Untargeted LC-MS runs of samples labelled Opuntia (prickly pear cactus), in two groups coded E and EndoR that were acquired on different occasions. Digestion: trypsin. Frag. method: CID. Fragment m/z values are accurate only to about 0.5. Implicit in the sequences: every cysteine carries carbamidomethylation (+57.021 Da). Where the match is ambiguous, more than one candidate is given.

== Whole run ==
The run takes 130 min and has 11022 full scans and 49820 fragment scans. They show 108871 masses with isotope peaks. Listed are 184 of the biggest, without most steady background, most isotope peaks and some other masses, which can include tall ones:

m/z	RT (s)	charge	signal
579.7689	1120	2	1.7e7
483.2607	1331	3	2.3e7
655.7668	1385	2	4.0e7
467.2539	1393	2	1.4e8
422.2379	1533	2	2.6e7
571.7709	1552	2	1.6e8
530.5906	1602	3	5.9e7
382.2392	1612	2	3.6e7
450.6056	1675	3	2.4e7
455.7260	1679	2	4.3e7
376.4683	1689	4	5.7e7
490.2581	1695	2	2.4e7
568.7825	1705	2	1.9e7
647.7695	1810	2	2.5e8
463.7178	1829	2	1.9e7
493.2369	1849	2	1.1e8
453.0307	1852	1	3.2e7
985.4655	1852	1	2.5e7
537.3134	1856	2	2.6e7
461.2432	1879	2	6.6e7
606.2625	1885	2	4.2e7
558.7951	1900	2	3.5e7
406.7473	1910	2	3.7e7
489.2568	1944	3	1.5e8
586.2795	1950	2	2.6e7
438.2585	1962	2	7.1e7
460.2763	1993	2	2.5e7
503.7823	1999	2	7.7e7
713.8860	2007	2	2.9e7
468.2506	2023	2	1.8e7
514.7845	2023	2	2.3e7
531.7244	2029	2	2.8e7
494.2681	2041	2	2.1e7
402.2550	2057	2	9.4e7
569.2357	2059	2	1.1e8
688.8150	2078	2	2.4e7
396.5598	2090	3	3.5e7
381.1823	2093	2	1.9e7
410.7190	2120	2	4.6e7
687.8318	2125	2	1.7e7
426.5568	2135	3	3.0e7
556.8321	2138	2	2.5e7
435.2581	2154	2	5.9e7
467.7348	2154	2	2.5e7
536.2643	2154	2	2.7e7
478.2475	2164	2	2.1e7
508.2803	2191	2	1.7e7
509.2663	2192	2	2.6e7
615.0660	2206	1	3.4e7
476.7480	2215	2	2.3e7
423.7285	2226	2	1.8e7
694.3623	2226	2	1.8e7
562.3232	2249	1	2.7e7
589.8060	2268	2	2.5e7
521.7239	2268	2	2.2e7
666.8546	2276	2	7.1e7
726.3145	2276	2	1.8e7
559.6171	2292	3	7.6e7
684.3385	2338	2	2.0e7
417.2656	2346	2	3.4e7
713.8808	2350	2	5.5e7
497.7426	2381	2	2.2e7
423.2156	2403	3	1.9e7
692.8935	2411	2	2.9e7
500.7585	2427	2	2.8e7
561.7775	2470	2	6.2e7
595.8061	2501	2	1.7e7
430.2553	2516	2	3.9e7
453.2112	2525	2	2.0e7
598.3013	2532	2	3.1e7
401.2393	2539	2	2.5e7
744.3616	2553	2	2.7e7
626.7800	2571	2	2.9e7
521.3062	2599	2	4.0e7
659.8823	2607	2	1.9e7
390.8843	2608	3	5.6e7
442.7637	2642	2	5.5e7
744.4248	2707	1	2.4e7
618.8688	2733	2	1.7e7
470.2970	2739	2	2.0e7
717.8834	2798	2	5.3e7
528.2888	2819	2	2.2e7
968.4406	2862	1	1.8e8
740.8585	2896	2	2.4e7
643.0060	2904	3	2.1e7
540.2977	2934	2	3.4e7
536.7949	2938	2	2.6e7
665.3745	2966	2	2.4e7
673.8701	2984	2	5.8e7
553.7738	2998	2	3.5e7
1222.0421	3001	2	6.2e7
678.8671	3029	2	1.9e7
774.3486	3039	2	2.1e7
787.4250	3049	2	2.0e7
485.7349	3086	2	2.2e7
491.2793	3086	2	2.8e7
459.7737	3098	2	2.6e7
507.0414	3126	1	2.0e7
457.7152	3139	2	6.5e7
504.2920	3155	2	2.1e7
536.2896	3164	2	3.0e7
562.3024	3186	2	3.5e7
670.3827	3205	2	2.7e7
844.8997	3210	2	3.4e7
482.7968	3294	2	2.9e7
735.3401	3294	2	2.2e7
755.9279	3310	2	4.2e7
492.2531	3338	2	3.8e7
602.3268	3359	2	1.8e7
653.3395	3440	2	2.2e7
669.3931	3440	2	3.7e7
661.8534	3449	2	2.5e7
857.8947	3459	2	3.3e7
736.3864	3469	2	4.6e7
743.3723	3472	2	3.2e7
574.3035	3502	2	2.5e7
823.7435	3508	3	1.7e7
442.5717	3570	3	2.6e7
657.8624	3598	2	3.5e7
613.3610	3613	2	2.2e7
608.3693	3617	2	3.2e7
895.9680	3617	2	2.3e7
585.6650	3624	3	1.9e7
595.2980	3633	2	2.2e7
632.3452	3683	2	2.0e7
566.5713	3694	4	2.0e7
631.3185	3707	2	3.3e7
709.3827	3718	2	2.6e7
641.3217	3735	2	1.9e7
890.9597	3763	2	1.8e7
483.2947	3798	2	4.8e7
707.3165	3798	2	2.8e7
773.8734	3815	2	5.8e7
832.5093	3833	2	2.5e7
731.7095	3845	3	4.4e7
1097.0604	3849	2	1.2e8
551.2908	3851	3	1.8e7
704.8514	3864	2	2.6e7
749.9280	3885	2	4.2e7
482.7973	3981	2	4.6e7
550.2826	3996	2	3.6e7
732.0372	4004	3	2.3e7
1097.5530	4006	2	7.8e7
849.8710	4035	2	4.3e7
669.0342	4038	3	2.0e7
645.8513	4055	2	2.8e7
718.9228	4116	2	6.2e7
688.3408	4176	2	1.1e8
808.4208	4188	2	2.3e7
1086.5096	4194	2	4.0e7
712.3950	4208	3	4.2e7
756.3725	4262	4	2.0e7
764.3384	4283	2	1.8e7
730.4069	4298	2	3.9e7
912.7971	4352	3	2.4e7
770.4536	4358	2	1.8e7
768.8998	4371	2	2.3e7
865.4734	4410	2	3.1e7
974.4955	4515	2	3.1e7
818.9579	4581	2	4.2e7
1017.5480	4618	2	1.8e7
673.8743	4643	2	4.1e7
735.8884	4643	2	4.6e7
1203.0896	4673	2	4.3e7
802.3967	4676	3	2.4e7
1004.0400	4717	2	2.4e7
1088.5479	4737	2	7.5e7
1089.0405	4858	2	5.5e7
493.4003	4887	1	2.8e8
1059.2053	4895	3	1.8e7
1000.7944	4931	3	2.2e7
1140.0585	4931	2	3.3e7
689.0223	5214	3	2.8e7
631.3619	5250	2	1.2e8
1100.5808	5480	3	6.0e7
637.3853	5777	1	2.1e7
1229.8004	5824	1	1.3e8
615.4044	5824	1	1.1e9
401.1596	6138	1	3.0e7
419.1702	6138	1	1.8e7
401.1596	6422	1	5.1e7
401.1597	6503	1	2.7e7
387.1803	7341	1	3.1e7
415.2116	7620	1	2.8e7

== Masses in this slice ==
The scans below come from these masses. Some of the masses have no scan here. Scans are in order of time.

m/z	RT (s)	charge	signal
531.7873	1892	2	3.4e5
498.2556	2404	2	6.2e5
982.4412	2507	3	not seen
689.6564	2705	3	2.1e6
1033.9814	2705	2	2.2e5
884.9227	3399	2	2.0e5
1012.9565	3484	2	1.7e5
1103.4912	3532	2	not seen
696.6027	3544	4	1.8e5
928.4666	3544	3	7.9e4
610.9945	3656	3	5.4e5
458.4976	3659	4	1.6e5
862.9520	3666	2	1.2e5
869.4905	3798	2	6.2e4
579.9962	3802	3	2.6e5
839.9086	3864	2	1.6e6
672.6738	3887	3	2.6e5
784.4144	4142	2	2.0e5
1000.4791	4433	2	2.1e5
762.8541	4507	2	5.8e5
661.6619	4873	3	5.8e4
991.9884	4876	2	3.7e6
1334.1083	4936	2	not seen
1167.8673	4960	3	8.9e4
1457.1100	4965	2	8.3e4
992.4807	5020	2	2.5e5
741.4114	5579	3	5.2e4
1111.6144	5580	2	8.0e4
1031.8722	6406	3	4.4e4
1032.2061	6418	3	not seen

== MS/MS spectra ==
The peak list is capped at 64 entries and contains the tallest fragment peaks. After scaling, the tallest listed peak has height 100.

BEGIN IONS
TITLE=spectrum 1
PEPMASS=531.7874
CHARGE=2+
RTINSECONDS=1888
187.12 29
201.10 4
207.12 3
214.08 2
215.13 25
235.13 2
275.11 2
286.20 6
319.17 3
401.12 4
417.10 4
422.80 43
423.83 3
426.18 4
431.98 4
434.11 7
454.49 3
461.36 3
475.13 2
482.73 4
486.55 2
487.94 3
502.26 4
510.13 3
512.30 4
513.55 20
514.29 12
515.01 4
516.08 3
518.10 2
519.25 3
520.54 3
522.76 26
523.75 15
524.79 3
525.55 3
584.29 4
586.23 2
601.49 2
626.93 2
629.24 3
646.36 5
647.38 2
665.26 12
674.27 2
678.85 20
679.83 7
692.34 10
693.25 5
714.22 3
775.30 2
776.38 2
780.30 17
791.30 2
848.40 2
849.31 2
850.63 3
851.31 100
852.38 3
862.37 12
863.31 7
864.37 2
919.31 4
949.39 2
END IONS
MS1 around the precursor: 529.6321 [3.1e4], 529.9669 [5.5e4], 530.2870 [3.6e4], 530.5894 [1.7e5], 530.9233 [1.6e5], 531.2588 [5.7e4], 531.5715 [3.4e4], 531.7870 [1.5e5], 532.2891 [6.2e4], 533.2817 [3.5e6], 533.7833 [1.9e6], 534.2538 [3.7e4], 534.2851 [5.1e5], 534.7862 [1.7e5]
Putative peptide: LSSELVDATK [0.80]; else something unlisted [0.20]
Labelled peaks:
  319.17 y3
  434.11 y4
  646.36 y6
  775.30 y7
  862.37 y8
  949.39 y9
  201.10 b2
  422.80 y8-H2O²⁺
  512.30 b5-H2O
  522.76 precursor-H2O²⁺
  647.38 y6+i
  863.31 y8+i

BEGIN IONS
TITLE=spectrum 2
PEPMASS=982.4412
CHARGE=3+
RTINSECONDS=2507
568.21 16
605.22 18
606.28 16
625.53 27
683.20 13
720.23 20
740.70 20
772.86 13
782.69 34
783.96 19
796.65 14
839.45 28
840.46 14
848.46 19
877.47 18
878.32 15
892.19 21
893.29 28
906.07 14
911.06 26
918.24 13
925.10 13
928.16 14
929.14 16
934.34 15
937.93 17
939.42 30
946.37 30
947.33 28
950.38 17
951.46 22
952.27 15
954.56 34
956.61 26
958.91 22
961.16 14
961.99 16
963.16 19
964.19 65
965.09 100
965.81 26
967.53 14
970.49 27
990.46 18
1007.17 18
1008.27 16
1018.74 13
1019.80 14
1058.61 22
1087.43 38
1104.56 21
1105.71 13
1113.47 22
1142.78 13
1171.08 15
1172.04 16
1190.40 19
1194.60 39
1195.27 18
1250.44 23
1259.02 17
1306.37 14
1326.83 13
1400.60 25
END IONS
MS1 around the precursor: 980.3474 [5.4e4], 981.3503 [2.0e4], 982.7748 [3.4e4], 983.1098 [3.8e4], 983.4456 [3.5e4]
Putative peptide: EWLESQGHHYIVTDDKDGDDSELEK [0.99]
Labelled peaks:
  605.22 y5
  720.23 y6
  892.19 y8
  1007.17 y9
  1250.44 y11
  683.20 y12²⁺
  1058.61 y18²⁺
  1194.60 y21²⁺
  1259.02 y22²⁺
  967.53 b8
  848.46 b14²⁺
  906.07 b15²⁺
  1113.47 b19²⁺
  1171.08 b20²⁺
  939.42 y24³⁺ or a8
  1087.43 y19²⁺ or b9-NH3
  1104.56 b9 or b19-H2O²⁺

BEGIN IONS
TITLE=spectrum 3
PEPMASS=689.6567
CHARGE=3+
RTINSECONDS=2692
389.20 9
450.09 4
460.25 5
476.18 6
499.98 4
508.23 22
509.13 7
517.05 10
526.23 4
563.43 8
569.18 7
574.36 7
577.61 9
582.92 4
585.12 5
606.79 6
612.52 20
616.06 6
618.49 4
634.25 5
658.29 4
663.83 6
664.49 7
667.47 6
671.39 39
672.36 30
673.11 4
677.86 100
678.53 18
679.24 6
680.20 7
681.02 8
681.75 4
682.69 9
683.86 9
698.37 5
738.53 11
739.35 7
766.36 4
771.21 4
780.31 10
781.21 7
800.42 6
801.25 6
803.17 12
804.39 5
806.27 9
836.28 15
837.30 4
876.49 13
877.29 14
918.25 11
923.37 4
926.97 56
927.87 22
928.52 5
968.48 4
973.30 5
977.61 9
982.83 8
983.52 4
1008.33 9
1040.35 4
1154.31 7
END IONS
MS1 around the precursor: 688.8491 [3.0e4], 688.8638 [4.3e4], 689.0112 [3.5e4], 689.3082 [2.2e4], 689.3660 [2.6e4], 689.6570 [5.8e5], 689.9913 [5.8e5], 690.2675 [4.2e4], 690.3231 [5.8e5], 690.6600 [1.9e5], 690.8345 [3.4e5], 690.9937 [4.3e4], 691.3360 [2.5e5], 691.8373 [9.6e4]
Putative peptide: LTTFEDSEKESEYGYIR [0.99]
Labelled peaks:
  508.23 y4
  671.39 y5
  800.42 y6
  681.02 y11²⁺
  738.53 y12²⁺
  803.17 y13²⁺
  876.49 y14²⁺
  926.97 y15²⁺
  977.61 y16²⁺
  923.37 b8
  526.23 b9²⁺
  634.25 b11²⁺
  780.31 b13²⁺
  574.36 b5-H2O
  509.13 y4+i

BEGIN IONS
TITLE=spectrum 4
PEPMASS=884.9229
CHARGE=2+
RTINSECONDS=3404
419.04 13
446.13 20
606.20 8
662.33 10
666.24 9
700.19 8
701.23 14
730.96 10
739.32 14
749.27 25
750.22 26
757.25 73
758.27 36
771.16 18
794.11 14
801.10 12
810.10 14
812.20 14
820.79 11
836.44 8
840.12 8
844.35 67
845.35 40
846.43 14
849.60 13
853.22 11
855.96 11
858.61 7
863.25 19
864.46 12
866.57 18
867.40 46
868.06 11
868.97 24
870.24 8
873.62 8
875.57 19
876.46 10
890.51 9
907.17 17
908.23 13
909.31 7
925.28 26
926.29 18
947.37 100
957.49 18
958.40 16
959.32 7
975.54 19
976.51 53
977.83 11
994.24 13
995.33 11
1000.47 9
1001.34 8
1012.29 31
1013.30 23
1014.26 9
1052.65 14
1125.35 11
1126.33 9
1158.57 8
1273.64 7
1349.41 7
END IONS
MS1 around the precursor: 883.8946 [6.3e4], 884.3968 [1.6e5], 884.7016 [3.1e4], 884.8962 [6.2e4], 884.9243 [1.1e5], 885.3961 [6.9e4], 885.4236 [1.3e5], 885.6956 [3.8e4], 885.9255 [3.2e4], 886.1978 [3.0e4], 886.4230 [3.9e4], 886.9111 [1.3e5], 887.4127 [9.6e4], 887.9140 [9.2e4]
Putative peptide: EYFEDQLSPTIEAAR [0.90]
Labelled peaks:
  446.13 y4
  757.25 y7
  844.35 y8
  957.49 y9
  812.20 b6
  925.28 b7
  1012.29 b8
  666.24 b5-H2O
  794.11 b6-H2O
  994.24 b8-H2O
  739.32 y7-H2O or y13²⁺
  758.27 y7+i
  845.35 y8+i
  926.29 b7+i
  1013.30 b8+i

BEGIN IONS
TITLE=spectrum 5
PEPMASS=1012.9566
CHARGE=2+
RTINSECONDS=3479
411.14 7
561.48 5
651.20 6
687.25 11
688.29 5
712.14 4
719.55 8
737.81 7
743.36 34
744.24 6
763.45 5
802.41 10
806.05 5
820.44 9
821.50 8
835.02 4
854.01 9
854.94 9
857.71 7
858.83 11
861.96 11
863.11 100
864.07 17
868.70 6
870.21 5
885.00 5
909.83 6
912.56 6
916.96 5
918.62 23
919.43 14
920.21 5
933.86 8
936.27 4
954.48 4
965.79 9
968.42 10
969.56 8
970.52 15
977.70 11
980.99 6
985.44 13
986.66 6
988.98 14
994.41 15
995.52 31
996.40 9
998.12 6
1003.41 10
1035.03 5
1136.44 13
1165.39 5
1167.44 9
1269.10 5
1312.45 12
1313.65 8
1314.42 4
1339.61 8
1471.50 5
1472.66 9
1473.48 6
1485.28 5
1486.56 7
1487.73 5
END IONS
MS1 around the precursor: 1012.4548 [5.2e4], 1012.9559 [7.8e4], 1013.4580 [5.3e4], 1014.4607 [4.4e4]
Putative peptide: AVEPEGEFFSEDFEVHR with an M+1 precursor [0.60]; else something unlisted [0.40]
Labelled peaks:
  411.14 y3
  687.25 y5
  802.41 y6
  1165.39 y9
  1312.45 y10
  863.11 y14²⁺
  712.14 b7
  854.01 y14-H2O²⁺
  1003.41 precursor-H2O²⁺
  688.29 y5+i
  1313.65 y10+i

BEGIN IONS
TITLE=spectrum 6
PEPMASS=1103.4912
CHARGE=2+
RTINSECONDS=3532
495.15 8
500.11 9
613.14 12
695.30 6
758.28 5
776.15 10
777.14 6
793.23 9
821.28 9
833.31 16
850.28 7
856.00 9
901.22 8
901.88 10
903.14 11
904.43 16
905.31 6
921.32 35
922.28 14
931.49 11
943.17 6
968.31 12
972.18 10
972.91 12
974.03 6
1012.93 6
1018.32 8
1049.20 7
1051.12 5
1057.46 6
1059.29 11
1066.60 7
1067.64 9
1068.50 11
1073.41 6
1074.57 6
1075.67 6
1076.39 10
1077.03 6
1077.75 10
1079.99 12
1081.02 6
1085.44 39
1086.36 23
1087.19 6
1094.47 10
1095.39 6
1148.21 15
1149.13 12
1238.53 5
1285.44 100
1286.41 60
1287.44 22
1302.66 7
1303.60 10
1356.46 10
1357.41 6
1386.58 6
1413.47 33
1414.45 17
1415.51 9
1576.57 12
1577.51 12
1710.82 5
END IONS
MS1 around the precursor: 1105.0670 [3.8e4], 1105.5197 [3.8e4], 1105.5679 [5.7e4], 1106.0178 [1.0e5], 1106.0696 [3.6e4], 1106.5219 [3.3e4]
Putative peptide: QMQELYGAPGYFSEAETER [0.99]
Labelled peaks:
  821.28 y7
  968.31 y8
  1285.44 y11
  1356.46 y12
  1413.47 y13
  1576.57 y14
  793.23 b6
  850.28 b7
  921.32 b8
  1018.32 b9
  1238.53 b11
  500.11 b4-NH3
  613.14 b5-NH3
  776.15 b6-NH3
  833.31 b7-NH3
  904.43 b8-NH3
  1057.46 b10-H2O
  1094.47 precursor-H2O²⁺
  777.14 b6-NH3+i
  905.31 b8-NH3+i
  922.28 b8+i
  1286.41 y11+i
  1357.41 y12+i
  1414.45 y13+i
  1577.51 y14+i

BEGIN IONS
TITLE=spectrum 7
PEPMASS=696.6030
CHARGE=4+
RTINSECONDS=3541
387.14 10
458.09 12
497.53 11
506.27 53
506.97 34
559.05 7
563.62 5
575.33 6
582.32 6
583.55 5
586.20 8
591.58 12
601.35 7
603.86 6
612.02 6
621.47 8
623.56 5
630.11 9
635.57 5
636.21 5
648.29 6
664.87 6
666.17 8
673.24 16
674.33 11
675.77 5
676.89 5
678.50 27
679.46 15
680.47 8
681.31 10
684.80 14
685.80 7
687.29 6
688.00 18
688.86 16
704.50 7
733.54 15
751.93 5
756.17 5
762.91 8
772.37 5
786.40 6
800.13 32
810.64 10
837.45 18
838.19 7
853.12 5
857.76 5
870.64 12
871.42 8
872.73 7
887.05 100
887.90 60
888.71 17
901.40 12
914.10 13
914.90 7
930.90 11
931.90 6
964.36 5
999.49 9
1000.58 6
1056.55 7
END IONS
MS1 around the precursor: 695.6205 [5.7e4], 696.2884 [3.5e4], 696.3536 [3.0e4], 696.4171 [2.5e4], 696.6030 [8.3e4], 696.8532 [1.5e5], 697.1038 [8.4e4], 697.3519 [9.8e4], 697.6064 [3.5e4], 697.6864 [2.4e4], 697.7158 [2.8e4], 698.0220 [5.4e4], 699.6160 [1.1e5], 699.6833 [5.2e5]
Putative peptide: GRDFYIAGESYGGHYVPQLSQAIVR [0.99]
Labelled peaks:
  387.14 y3
  586.20 y5
  673.24 y6
  786.40 y7
  506.27 y9²⁺
  762.91 y14²⁺
  630.11 b11²⁺
  687.29 b13²⁺
  887.05 b16²⁺
  591.58 b16³⁺
  999.49 b18²⁺
  870.64 b24³⁺
  458.09 y4 or b4-H2O
  837.45 b15²⁺ or b23³⁺

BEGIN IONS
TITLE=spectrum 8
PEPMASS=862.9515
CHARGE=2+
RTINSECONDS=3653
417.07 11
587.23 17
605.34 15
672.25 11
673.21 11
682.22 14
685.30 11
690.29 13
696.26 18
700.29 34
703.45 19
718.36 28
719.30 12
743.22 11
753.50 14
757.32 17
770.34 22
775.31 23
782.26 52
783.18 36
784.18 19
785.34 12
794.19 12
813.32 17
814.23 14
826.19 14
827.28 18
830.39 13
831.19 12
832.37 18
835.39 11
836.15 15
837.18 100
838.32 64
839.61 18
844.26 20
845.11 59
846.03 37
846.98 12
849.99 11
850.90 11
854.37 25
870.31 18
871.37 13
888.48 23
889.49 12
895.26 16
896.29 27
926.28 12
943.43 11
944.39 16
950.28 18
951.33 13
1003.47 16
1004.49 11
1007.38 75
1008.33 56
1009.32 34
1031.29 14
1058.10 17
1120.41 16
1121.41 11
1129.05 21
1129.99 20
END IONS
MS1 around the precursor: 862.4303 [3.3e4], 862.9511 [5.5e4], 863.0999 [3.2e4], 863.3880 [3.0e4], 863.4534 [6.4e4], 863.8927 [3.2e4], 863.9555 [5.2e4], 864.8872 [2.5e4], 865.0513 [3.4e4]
Putative peptide: LGSYALIGLPNSYSNR [0.90]
Labelled peaks:
  837.18 y7
  950.28 y8
  1007.38 y9
  1120.41 y10
  605.34 b6
  718.36 b7
  775.31 b8
  888.48 b9
  587.23 b6-H2O
  700.29 b7-H2O
  757.32 b8-H2O
  690.29 a7
  719.30 b7+i
  838.32 y7+i
  889.49 b9+i
  951.33 y8+i
  1008.33 y9+i
  1121.41 y10+i

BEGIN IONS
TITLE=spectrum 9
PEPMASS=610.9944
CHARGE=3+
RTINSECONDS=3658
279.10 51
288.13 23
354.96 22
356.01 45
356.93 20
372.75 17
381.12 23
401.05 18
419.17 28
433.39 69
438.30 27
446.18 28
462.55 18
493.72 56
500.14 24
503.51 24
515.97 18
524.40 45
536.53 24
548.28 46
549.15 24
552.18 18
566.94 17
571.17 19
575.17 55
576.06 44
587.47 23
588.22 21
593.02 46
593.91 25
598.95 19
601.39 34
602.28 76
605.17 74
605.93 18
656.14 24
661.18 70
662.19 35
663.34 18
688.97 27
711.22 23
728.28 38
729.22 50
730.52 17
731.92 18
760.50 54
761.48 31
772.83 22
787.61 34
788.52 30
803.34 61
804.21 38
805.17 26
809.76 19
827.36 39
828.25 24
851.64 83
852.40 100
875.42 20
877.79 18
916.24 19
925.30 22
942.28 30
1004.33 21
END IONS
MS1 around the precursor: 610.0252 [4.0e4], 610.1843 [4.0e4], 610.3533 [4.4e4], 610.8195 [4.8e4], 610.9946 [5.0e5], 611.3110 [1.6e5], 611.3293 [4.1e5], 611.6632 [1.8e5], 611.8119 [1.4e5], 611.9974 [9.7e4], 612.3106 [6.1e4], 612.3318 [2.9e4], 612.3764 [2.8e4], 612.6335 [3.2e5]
Putative peptide: KEDLELVEDVLDSAKK [0.99]
Labelled peaks:
  433.39 y4
  548.28 y5
  661.18 y6
  760.50 y7
  875.42 y8
  438.30 y8²⁺
  1004.33 y9
  552.18 y10²⁺
  787.61 y14²⁺
  852.40 y15²⁺
  728.28 b6
  827.36 b7
  536.53 b9²⁺
  711.22 b6-NH3
  605.17 precursor-H2O³⁺
  662.19 y6+i
  761.48 y7+i
  828.25 b7+i

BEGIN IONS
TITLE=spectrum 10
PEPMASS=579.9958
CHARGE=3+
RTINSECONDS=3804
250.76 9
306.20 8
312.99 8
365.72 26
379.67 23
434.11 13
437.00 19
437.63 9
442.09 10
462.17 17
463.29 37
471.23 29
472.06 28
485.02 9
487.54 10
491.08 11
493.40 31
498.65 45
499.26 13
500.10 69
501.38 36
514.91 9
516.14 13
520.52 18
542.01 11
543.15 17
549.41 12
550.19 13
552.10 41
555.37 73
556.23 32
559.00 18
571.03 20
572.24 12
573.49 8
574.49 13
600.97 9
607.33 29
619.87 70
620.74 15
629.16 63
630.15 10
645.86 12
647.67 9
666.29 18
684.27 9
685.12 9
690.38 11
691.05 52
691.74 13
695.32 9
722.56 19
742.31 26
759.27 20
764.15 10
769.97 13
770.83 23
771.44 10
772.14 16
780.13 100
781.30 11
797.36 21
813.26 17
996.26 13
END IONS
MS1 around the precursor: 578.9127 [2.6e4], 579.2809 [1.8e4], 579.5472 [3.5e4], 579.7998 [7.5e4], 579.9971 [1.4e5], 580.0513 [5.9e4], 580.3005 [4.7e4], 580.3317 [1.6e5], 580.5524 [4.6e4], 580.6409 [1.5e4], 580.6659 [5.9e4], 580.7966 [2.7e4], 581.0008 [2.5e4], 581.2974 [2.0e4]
Putative peptide: AIKEELLQAIEPLDR [0.99]
Labelled peaks:
  500.10 y4
  629.16 y5
  742.31 y6
  813.26 y7
  471.23 y8²⁺
  312.99 b3
  442.09 b4
  684.27 b6
  797.36 b7
  463.29 b8²⁺
  498.65 b9²⁺
  555.37 b10²⁺
  619.87 b11²⁺
  543.15 a5
  630.15 y5+i

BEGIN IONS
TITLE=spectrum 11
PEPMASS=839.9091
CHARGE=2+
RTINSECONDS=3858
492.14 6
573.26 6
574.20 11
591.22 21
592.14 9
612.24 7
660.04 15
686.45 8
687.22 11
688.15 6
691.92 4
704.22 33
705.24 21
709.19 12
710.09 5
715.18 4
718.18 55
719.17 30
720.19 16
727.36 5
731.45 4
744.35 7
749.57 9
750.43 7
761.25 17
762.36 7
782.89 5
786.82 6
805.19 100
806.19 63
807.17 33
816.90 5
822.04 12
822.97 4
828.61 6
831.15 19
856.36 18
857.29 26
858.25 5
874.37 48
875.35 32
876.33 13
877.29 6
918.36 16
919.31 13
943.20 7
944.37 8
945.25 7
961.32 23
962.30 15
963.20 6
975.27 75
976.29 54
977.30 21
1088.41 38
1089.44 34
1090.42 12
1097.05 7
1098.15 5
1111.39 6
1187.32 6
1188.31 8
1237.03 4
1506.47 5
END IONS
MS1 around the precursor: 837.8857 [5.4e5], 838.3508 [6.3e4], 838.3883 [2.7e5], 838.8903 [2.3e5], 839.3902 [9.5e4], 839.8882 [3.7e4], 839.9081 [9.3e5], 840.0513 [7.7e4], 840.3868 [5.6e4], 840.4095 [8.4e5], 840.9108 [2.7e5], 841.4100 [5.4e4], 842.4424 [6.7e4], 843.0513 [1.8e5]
Putative peptide: FDTQVLGLSPEDAMR [0.99]
Labelled peaks:
  718.18 y6
  805.19 y7
  918.36 y8
  975.27 y9
  1088.41 y10
  709.19 y13²⁺
  591.22 b5
  704.22 b6
  761.25 b7
  874.37 b8
  961.32 b9
  573.26 b5-H2O
  574.20 b5-NH3
  687.22 b6-NH3
  744.35 b7-NH3
  856.36 b8-H2O
  857.29 b8-NH3
  944.37 b9-NH3
  592.14 b5+i
  688.15 b6-NH3+i
  719.17 y6+i
  762.36 b7+i
  806.19 y7+i
  858.25 b8-NH3+i
  875.35 b8+i
  962.30 b9+i
  976.29 y9+i

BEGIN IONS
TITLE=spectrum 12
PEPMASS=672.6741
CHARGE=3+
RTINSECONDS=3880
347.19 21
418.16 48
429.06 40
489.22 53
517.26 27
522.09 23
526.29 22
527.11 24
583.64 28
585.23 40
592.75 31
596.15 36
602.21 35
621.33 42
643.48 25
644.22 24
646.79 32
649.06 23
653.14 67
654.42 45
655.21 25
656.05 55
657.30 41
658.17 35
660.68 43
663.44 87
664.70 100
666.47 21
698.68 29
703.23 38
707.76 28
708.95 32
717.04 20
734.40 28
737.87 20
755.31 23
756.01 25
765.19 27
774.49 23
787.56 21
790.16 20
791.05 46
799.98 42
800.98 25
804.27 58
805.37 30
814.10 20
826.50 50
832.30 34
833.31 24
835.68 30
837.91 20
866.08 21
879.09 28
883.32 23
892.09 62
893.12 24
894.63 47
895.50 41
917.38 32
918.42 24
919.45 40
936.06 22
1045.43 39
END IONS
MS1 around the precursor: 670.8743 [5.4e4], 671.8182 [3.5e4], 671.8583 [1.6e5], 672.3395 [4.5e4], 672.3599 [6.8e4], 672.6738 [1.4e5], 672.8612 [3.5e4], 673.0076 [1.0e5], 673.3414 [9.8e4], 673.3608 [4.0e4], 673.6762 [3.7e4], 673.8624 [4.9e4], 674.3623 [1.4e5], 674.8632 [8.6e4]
Putative peptide: GNAGTHDLSLSMETLAALSK [0.90]
Labelled peaks:
  347.19 y3
  418.16 y4
  489.22 y5
  602.21 y6
  703.23 y7
  832.30 y8
  653.14 b7
  527.11 b11²⁺
  592.75 b12²⁺
  657.30 b13²⁺
  707.76 b14²⁺
  799.98 b16²⁺
  892.09 b18²⁺
  583.64 b12-H2O²⁺
  698.68 b14-H2O²⁺
  755.31 b15-H2O²⁺
  833.31 y8+i

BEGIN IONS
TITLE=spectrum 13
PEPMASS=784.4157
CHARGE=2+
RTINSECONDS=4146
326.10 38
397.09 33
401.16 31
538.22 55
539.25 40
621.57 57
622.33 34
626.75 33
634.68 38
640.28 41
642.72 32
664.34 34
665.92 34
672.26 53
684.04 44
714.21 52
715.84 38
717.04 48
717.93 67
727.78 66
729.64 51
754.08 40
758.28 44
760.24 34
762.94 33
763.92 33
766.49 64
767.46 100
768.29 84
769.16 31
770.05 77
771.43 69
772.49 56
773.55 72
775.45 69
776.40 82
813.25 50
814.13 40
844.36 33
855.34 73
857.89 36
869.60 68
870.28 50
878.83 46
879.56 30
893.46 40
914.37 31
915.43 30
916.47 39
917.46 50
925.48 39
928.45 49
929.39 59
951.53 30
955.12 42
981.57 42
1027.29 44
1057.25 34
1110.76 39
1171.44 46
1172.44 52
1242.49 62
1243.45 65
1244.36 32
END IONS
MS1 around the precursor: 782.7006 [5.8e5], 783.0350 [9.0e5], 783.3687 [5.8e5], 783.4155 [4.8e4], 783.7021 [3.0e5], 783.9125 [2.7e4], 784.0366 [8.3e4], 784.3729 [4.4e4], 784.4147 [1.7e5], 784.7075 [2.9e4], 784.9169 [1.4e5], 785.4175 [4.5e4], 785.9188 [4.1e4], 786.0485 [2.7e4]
Putative peptide: (ac)-ALVANEDFQHILR [0.99]
Labelled peaks:
  401.16 y3
  538.22 y4
  813.25 y6
  928.45 y7
  1057.25 y8
  1171.44 y9
  1242.49 y10
  326.10 b3
  397.09 b4
  640.28 b6
  775.45 precursor-H2O²⁺

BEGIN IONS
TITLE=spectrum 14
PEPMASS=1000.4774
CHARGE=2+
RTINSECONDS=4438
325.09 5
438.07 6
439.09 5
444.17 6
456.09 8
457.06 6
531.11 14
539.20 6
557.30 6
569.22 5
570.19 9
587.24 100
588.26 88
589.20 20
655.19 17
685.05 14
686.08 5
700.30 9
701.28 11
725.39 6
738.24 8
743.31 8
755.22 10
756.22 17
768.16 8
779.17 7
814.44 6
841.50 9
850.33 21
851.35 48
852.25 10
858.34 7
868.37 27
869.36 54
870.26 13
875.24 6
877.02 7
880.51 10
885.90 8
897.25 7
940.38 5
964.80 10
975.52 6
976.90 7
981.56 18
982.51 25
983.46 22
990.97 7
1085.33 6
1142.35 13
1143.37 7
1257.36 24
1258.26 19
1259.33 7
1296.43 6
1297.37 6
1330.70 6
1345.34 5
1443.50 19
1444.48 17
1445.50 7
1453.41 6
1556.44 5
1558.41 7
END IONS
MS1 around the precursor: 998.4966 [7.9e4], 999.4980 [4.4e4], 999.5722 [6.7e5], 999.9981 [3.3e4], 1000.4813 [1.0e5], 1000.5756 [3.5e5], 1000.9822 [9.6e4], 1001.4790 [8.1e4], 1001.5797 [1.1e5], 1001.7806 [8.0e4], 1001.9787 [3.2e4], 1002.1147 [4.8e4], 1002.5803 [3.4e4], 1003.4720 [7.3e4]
Putative peptide: TQTIIWN(deam)GPM(ox)GVFEFDK [0.99]
Labelled peaks:
  685.05 y5
  1085.33 y9
  1142.35 y10
  1257.36 y11
  1443.50 y12
  1556.44 y13
  885.90 y15²⁺
  444.17 b4
  557.30 b5
  743.31 b6
  858.34 b7
  539.20 b5-H2O
  725.39 b6-H2O
  897.25 b8-H2O
  1297.37 b12-H2O
  841.50 y7 or b7-NH3
  686.08 y5+i
  1143.37 y10+i
  1258.26 y11+i

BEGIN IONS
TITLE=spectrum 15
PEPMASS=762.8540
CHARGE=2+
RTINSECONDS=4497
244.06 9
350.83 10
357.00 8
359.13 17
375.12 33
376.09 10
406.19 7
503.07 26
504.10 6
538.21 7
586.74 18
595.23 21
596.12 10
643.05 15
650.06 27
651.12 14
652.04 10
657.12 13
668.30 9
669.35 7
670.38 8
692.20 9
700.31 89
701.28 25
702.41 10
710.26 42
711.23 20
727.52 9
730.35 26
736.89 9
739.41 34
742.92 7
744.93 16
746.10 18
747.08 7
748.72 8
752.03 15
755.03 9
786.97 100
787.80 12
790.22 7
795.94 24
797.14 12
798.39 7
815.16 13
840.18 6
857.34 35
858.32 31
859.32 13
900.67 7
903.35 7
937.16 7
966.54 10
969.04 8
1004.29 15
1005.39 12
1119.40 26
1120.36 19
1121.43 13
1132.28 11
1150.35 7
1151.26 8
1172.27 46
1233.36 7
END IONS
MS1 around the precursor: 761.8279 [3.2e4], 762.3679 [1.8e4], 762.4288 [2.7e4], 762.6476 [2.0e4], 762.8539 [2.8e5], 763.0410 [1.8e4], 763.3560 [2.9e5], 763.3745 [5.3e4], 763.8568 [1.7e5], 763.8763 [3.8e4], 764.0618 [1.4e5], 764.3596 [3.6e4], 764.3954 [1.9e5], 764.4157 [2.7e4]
Putative peptide: EYIDFFDGYSLR [0.99]
Labelled peaks:
  375.12 y3
  538.21 y4
  595.23 y5
  710.26 y6
  857.34 y7
  1004.29 y8
  1119.40 y9
  406.19 b3
  668.30 b5
  815.16 b6
  1150.35 b9
  357.00 y3-H2O
  692.20 y6-H2O
  840.18 y7-NH3
  503.07 b4-H2O
  1132.28 b9-H2O
  376.09 y3+i
  596.12 y5+i
  711.23 y6+i
  1005.39 y8+i
  1120.36 y9+i

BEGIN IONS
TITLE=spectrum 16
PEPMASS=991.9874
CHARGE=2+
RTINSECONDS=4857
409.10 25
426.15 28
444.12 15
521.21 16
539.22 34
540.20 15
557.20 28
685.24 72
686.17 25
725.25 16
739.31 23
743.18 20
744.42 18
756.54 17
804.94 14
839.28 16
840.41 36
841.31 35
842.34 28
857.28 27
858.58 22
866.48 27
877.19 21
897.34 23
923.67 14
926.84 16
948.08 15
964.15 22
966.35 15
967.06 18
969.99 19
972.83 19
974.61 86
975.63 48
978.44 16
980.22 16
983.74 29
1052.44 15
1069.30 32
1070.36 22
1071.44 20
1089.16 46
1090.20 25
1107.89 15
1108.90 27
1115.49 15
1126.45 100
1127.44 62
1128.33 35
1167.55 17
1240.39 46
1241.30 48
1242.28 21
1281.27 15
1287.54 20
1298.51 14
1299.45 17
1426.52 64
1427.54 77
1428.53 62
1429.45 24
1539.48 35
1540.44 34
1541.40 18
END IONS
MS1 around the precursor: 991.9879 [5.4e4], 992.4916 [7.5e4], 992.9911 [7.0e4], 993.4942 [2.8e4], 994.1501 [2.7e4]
Compared with scan 14, the neutral mass is about 16.98 Da lighter. Shared peaks include that scan's b4, b5, b6 and y5. Moved by the same mass: that scan's y11 to 1240.39, y12 to 1426.52, y13 to 1539.48.
Putative peptide: TQTIIWNGPMGVFEFDK [0.99]
Labelled peaks:
  409.10 y3
  685.24 y5
  841.31 y7
  1069.30 y9
  1126.45 y10
  1240.39 y11
  1426.52 y12
  1539.48 y13
  444.12 b4
  557.20 b5
  743.18 b6
  857.28 b7
  1298.51 b12
  426.15 b4-H2O
  539.22 b5-H2O
  725.25 b6-H2O
  839.28 b7-H2O
  897.34 b8-NH3
  1427.54 b13-H2O
  686.17 y5+i
  1070.36 y9+i
  1127.44 y10+i
  1428.53 b13-H2O+i
  1540.44 y13+i

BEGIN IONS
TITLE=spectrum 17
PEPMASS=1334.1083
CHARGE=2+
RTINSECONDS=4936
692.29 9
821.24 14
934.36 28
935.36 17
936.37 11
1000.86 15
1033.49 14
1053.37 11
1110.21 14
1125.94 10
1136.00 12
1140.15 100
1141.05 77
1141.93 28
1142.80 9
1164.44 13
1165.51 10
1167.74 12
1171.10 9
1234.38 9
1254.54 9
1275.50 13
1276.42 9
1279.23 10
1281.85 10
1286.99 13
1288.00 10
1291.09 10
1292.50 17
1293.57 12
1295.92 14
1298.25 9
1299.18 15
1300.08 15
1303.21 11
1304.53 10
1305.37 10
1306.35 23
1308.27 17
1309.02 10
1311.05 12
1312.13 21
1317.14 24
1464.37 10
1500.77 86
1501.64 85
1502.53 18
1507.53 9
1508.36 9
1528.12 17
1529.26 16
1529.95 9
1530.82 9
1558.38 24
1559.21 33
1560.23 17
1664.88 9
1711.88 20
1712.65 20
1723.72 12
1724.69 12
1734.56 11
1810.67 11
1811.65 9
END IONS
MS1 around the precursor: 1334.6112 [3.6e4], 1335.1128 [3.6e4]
Putative peptide: YQQAFGYSSEDVQMVIESMAAQGK [0.90]
Labelled peaks:
  692.29 y7
  821.24 y8
  934.36 y9
  1033.49 y10
  1164.44 y11
  1292.50 y12
  1275.50 y12-NH3
  935.36 y9+i
  1165.51 y11+i
  1293.57 y12+i

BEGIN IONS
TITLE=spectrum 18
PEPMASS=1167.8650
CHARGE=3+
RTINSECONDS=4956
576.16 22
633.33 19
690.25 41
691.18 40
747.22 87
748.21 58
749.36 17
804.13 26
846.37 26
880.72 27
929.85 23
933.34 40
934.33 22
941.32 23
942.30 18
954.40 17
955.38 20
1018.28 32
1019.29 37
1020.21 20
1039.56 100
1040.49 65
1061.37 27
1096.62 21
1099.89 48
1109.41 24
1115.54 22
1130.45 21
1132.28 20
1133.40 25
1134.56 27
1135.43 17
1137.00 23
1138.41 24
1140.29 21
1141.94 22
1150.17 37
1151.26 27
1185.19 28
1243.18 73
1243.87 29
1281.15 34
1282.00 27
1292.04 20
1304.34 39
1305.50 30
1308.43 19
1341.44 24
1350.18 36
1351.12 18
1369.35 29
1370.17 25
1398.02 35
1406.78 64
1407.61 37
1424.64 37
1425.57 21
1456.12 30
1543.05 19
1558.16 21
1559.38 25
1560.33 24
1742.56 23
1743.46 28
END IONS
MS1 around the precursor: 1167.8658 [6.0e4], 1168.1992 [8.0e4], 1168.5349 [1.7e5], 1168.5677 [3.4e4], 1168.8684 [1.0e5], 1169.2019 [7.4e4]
Putative peptide: DTDEMVLDVDGNPLEVGSEYYVQSVGGGSSSPAK [0.90]
Labelled peaks:
  576.16 y6
  633.33 y7
  690.25 y8
  747.22 y9
  846.37 y10
  933.34 y11
  1061.37 y12
  880.72 y18²⁺
  929.85 y19²⁺
  1099.89 y22²⁺
  1185.19 y24²⁺
  1292.04 y26²⁺
  1456.12 y29²⁺
  804.13 b7
  1018.28 b9
  1133.40 b10
  1304.34 b12
  1406.78 b26²⁺
  934.33 y11+i
  1305.50 b12+i

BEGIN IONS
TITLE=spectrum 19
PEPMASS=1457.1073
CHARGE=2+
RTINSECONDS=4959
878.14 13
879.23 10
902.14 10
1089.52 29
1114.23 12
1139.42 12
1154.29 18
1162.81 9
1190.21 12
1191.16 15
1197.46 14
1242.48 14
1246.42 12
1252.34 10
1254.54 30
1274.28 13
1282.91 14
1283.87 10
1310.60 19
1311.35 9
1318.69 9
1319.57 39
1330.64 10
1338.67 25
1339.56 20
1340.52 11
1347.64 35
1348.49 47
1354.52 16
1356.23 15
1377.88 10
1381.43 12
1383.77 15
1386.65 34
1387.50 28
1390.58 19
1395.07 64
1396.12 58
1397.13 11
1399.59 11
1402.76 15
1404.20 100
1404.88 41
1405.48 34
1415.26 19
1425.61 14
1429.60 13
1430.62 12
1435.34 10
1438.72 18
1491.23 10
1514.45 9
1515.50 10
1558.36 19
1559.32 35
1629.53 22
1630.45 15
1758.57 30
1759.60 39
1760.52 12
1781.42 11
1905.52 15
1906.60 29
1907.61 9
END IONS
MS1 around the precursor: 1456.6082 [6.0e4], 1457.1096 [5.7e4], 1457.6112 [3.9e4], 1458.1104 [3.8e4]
Putative peptide: NEELAANYLLDHMDEFENEDDEGLS with an M+1 precursor [0.80]; else NEELAANYLLDHMDEFDNEEDEGLS with an M+1 precursor [0.15]
Labelled peaks (first sequence):
  878.14 y8
  1154.29 y10
  1781.42 y15
  1399.59 y24²⁺
  1246.42 b11
  1514.45 b13
  1629.53 b14
  1758.57 b15
  1905.52 b16
  1347.64 b23²⁺
  1404.20 b24²⁺
  1515.50 b13+i
  1630.45 b14+i
  1759.60 b15+i

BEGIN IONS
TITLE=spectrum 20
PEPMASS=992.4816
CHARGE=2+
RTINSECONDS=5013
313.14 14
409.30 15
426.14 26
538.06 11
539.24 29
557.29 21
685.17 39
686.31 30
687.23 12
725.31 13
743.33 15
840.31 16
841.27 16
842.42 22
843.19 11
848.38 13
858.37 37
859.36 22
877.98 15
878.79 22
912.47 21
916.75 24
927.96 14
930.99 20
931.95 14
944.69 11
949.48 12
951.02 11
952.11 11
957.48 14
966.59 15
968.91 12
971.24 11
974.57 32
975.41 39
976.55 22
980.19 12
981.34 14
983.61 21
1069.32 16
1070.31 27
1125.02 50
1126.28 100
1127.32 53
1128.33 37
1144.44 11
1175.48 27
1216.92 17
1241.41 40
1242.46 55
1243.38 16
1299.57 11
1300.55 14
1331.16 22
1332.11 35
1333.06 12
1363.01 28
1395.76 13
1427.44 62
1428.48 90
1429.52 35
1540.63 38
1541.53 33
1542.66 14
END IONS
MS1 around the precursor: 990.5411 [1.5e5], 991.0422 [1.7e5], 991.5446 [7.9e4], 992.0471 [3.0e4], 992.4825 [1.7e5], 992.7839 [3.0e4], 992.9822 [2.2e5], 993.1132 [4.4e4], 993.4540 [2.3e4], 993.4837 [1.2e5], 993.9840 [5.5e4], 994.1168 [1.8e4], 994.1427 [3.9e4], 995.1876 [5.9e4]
Relative to scan 16, the neutral mass is about 0.99 Da heavier. Recurring here: scan 16's b5, b6, y5, y9 and y10.
Putative peptide: TQTIIWN(deam)GPMGVFEFDK [0.99]
Labelled peaks:
  538.06 y4
  685.17 y5
  1069.32 y9
  1126.28 y10
  1241.41 y11
  1427.44 y12
  1540.63 y13
  877.98 y15²⁺
  557.29 b5
  743.33 b6
  858.37 b7
  1299.57 b12
  426.14 b4-H2O
  539.24 b5-H2O
  725.31 b6-H2O
  840.31 b7-H2O
  1428.48 b13-H2O
  841.27 y7 or b7-NH3
  983.61 precursor-H2O²⁺
  859.36 b7+i
  1127.32 y10+i
  1429.52 b13-H2O+i
  1541.53 y13+i

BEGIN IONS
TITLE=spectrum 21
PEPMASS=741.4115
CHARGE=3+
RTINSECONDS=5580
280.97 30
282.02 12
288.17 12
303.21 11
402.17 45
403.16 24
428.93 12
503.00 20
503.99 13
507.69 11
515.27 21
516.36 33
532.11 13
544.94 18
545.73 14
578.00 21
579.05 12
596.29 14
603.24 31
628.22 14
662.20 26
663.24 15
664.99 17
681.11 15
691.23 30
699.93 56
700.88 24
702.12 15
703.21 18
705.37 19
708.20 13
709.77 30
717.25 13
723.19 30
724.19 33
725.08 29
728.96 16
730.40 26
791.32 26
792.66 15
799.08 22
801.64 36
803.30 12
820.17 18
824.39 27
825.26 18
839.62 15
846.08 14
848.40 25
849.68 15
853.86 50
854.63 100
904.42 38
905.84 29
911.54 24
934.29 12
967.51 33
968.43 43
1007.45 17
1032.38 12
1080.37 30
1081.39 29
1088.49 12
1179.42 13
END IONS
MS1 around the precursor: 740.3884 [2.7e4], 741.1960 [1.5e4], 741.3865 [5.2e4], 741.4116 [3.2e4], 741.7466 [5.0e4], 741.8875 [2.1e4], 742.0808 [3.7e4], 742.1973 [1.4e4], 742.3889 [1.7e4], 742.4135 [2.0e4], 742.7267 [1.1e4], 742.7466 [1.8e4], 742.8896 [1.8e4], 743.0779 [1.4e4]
Putative peptide: VAGWITPVPGGVGPMTVAMLLR [0.99]
Labelled peaks:
  288.17 y2
  532.11 y4
  603.24 y5
  803.30 y7
  402.17 y7²⁺
  934.29 y8
  516.36 y9²⁺
  1088.49 y10
  544.94 y10²⁺
  699.93 y14²⁺
  848.40 y17²⁺
  628.22 b6
  824.39 b8
  596.29 b13²⁺
  846.08 b18²⁺
  911.54 b19²⁺
  968.43 b20²⁺
  515.27 y4-NH3
  801.64 b17-H2O²⁺
  825.26 b8+i

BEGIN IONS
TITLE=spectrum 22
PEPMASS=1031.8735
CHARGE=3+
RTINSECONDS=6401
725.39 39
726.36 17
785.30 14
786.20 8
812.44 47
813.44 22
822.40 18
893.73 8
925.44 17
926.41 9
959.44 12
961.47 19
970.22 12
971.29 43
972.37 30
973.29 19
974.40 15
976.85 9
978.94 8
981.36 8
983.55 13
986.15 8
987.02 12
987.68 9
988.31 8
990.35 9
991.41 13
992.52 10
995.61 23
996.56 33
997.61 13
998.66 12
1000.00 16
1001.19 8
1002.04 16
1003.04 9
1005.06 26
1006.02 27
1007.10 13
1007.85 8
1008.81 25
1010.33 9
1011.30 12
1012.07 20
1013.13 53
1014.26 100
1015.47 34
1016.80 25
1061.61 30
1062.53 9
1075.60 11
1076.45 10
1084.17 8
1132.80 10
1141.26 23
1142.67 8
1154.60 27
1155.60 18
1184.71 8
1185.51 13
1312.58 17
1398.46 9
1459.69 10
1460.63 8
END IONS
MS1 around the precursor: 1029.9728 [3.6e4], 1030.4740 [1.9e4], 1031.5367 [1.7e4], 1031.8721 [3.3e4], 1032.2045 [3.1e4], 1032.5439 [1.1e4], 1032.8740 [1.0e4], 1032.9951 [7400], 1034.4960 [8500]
Putative peptide: DLAAVTDVWPSTSAFDGYLSALSPLQLVR with an M+1 precursor [0.90]
Labelled peaks:
  725.39 y6
  812.44 y7
  925.44 y8
  996.56 y9
  1013.13 y19²⁺
  1061.61 y20²⁺
  1154.60 y21²⁺
  785.30 b8
  971.29 b9
  1141.26 b22²⁺
  1184.71 b23²⁺
  1459.69 b28²⁺
  1075.60 b21-H2O²⁺
  726.36 y6+i
  786.20 b8+i
  813.44 y7+i
  926.41 y8+i
  972.37 b9+i
  997.61 y9+i

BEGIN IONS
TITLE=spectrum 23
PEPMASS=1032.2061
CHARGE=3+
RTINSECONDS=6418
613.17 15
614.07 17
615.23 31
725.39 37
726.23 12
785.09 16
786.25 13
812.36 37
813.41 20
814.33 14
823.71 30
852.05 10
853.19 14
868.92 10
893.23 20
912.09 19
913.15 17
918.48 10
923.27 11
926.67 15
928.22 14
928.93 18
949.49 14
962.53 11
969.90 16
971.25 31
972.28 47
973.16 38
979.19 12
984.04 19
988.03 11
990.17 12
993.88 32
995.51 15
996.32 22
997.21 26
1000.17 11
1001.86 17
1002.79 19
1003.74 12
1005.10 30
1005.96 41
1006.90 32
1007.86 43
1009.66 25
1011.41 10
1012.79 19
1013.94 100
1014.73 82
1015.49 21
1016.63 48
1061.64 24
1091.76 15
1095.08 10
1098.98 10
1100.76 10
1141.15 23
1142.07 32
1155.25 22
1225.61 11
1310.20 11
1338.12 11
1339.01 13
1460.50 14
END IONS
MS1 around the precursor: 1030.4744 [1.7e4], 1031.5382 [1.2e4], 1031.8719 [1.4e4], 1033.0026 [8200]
Putative peptide: DLAAVTDVWPSTSAFDGYLSALSPLQLVR with an M+2 precursor [0.75]; else something unlisted [0.25]
Labelled peaks:
  725.39 y6
  812.36 y7
  1012.79 y19²⁺
  1061.64 y20²⁺
  785.09 b8
  971.25 b9
  1155.25 b11
  1005.96 b19²⁺
  1141.15 b22²⁺
  996.32 y9 or b19-H2O²⁺
  726.23 y6+i
  813.41 y7+i

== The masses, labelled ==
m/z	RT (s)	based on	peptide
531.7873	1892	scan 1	LSSELVDATK (uncertain)
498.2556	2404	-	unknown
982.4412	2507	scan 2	EWLESQGHHYIVTDDKDGDDSELEK
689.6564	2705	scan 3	LTTFEDSEKESEYGYIR
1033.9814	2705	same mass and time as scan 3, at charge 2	LTTFEDSEKESEYGYIR
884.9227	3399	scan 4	EYFEDQLSPTIEAAR
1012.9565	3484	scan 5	AVEPEGEFFSEDFEVHR with an M+1 precursor (uncertain)
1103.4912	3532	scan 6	QMQELYGAPGYFSEAETER
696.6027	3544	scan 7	GRDFYIAGESYGGHYVPQLSQAIVR
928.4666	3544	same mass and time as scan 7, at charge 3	GRDFYIAGESYGGHYVPQLSQAIVR
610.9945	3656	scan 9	KEDLELVEDVLDSAKK
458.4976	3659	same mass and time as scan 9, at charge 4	KEDLELVEDVLDSAKK
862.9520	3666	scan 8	LGSYALIGLPNSYSNR
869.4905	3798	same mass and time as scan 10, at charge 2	AIKEELLQAIEPLDR
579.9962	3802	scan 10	AIKEELLQAIEPLDR
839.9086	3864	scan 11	FDTQVLGLSPEDAMR
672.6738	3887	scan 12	GNAGTHDLSLSMETLAALSK
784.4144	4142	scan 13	(ac)-ALVANEDFQHILR
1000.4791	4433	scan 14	TQTIIWN(deam)GPM(ox)GVFEFDK
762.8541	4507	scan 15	EYIDFFDGYSLR
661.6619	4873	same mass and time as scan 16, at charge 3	TQTIIWNGPMGVFEFDK
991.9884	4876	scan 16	TQTIIWNGPMGVFEFDK
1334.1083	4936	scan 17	YQQAFGYSSEDVQMVIESMAAQGK
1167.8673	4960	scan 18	DTDEMVLDVDGNPLEVGSEYYVQSVGGGSSSPAK
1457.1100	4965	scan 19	NEELAANYLLDHMDEFENEDDEGLS with an M+1 precursor (uncertain)
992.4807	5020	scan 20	TQTIIWN(deam)GPMGVFEFDK
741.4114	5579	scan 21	VAGWITPVPGGVGPMTVAMLLR
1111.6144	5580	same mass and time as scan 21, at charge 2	VAGWITPVPGGVGPMTVAMLLR
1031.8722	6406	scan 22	DLAAVTDVWPSTSAFDGYLSALSPLQLVR with an M+1 precursor
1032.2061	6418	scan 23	DLAAVTDVWPSTSAFDGYLSALSPLQLVR with an M+2 precursor (uncertain)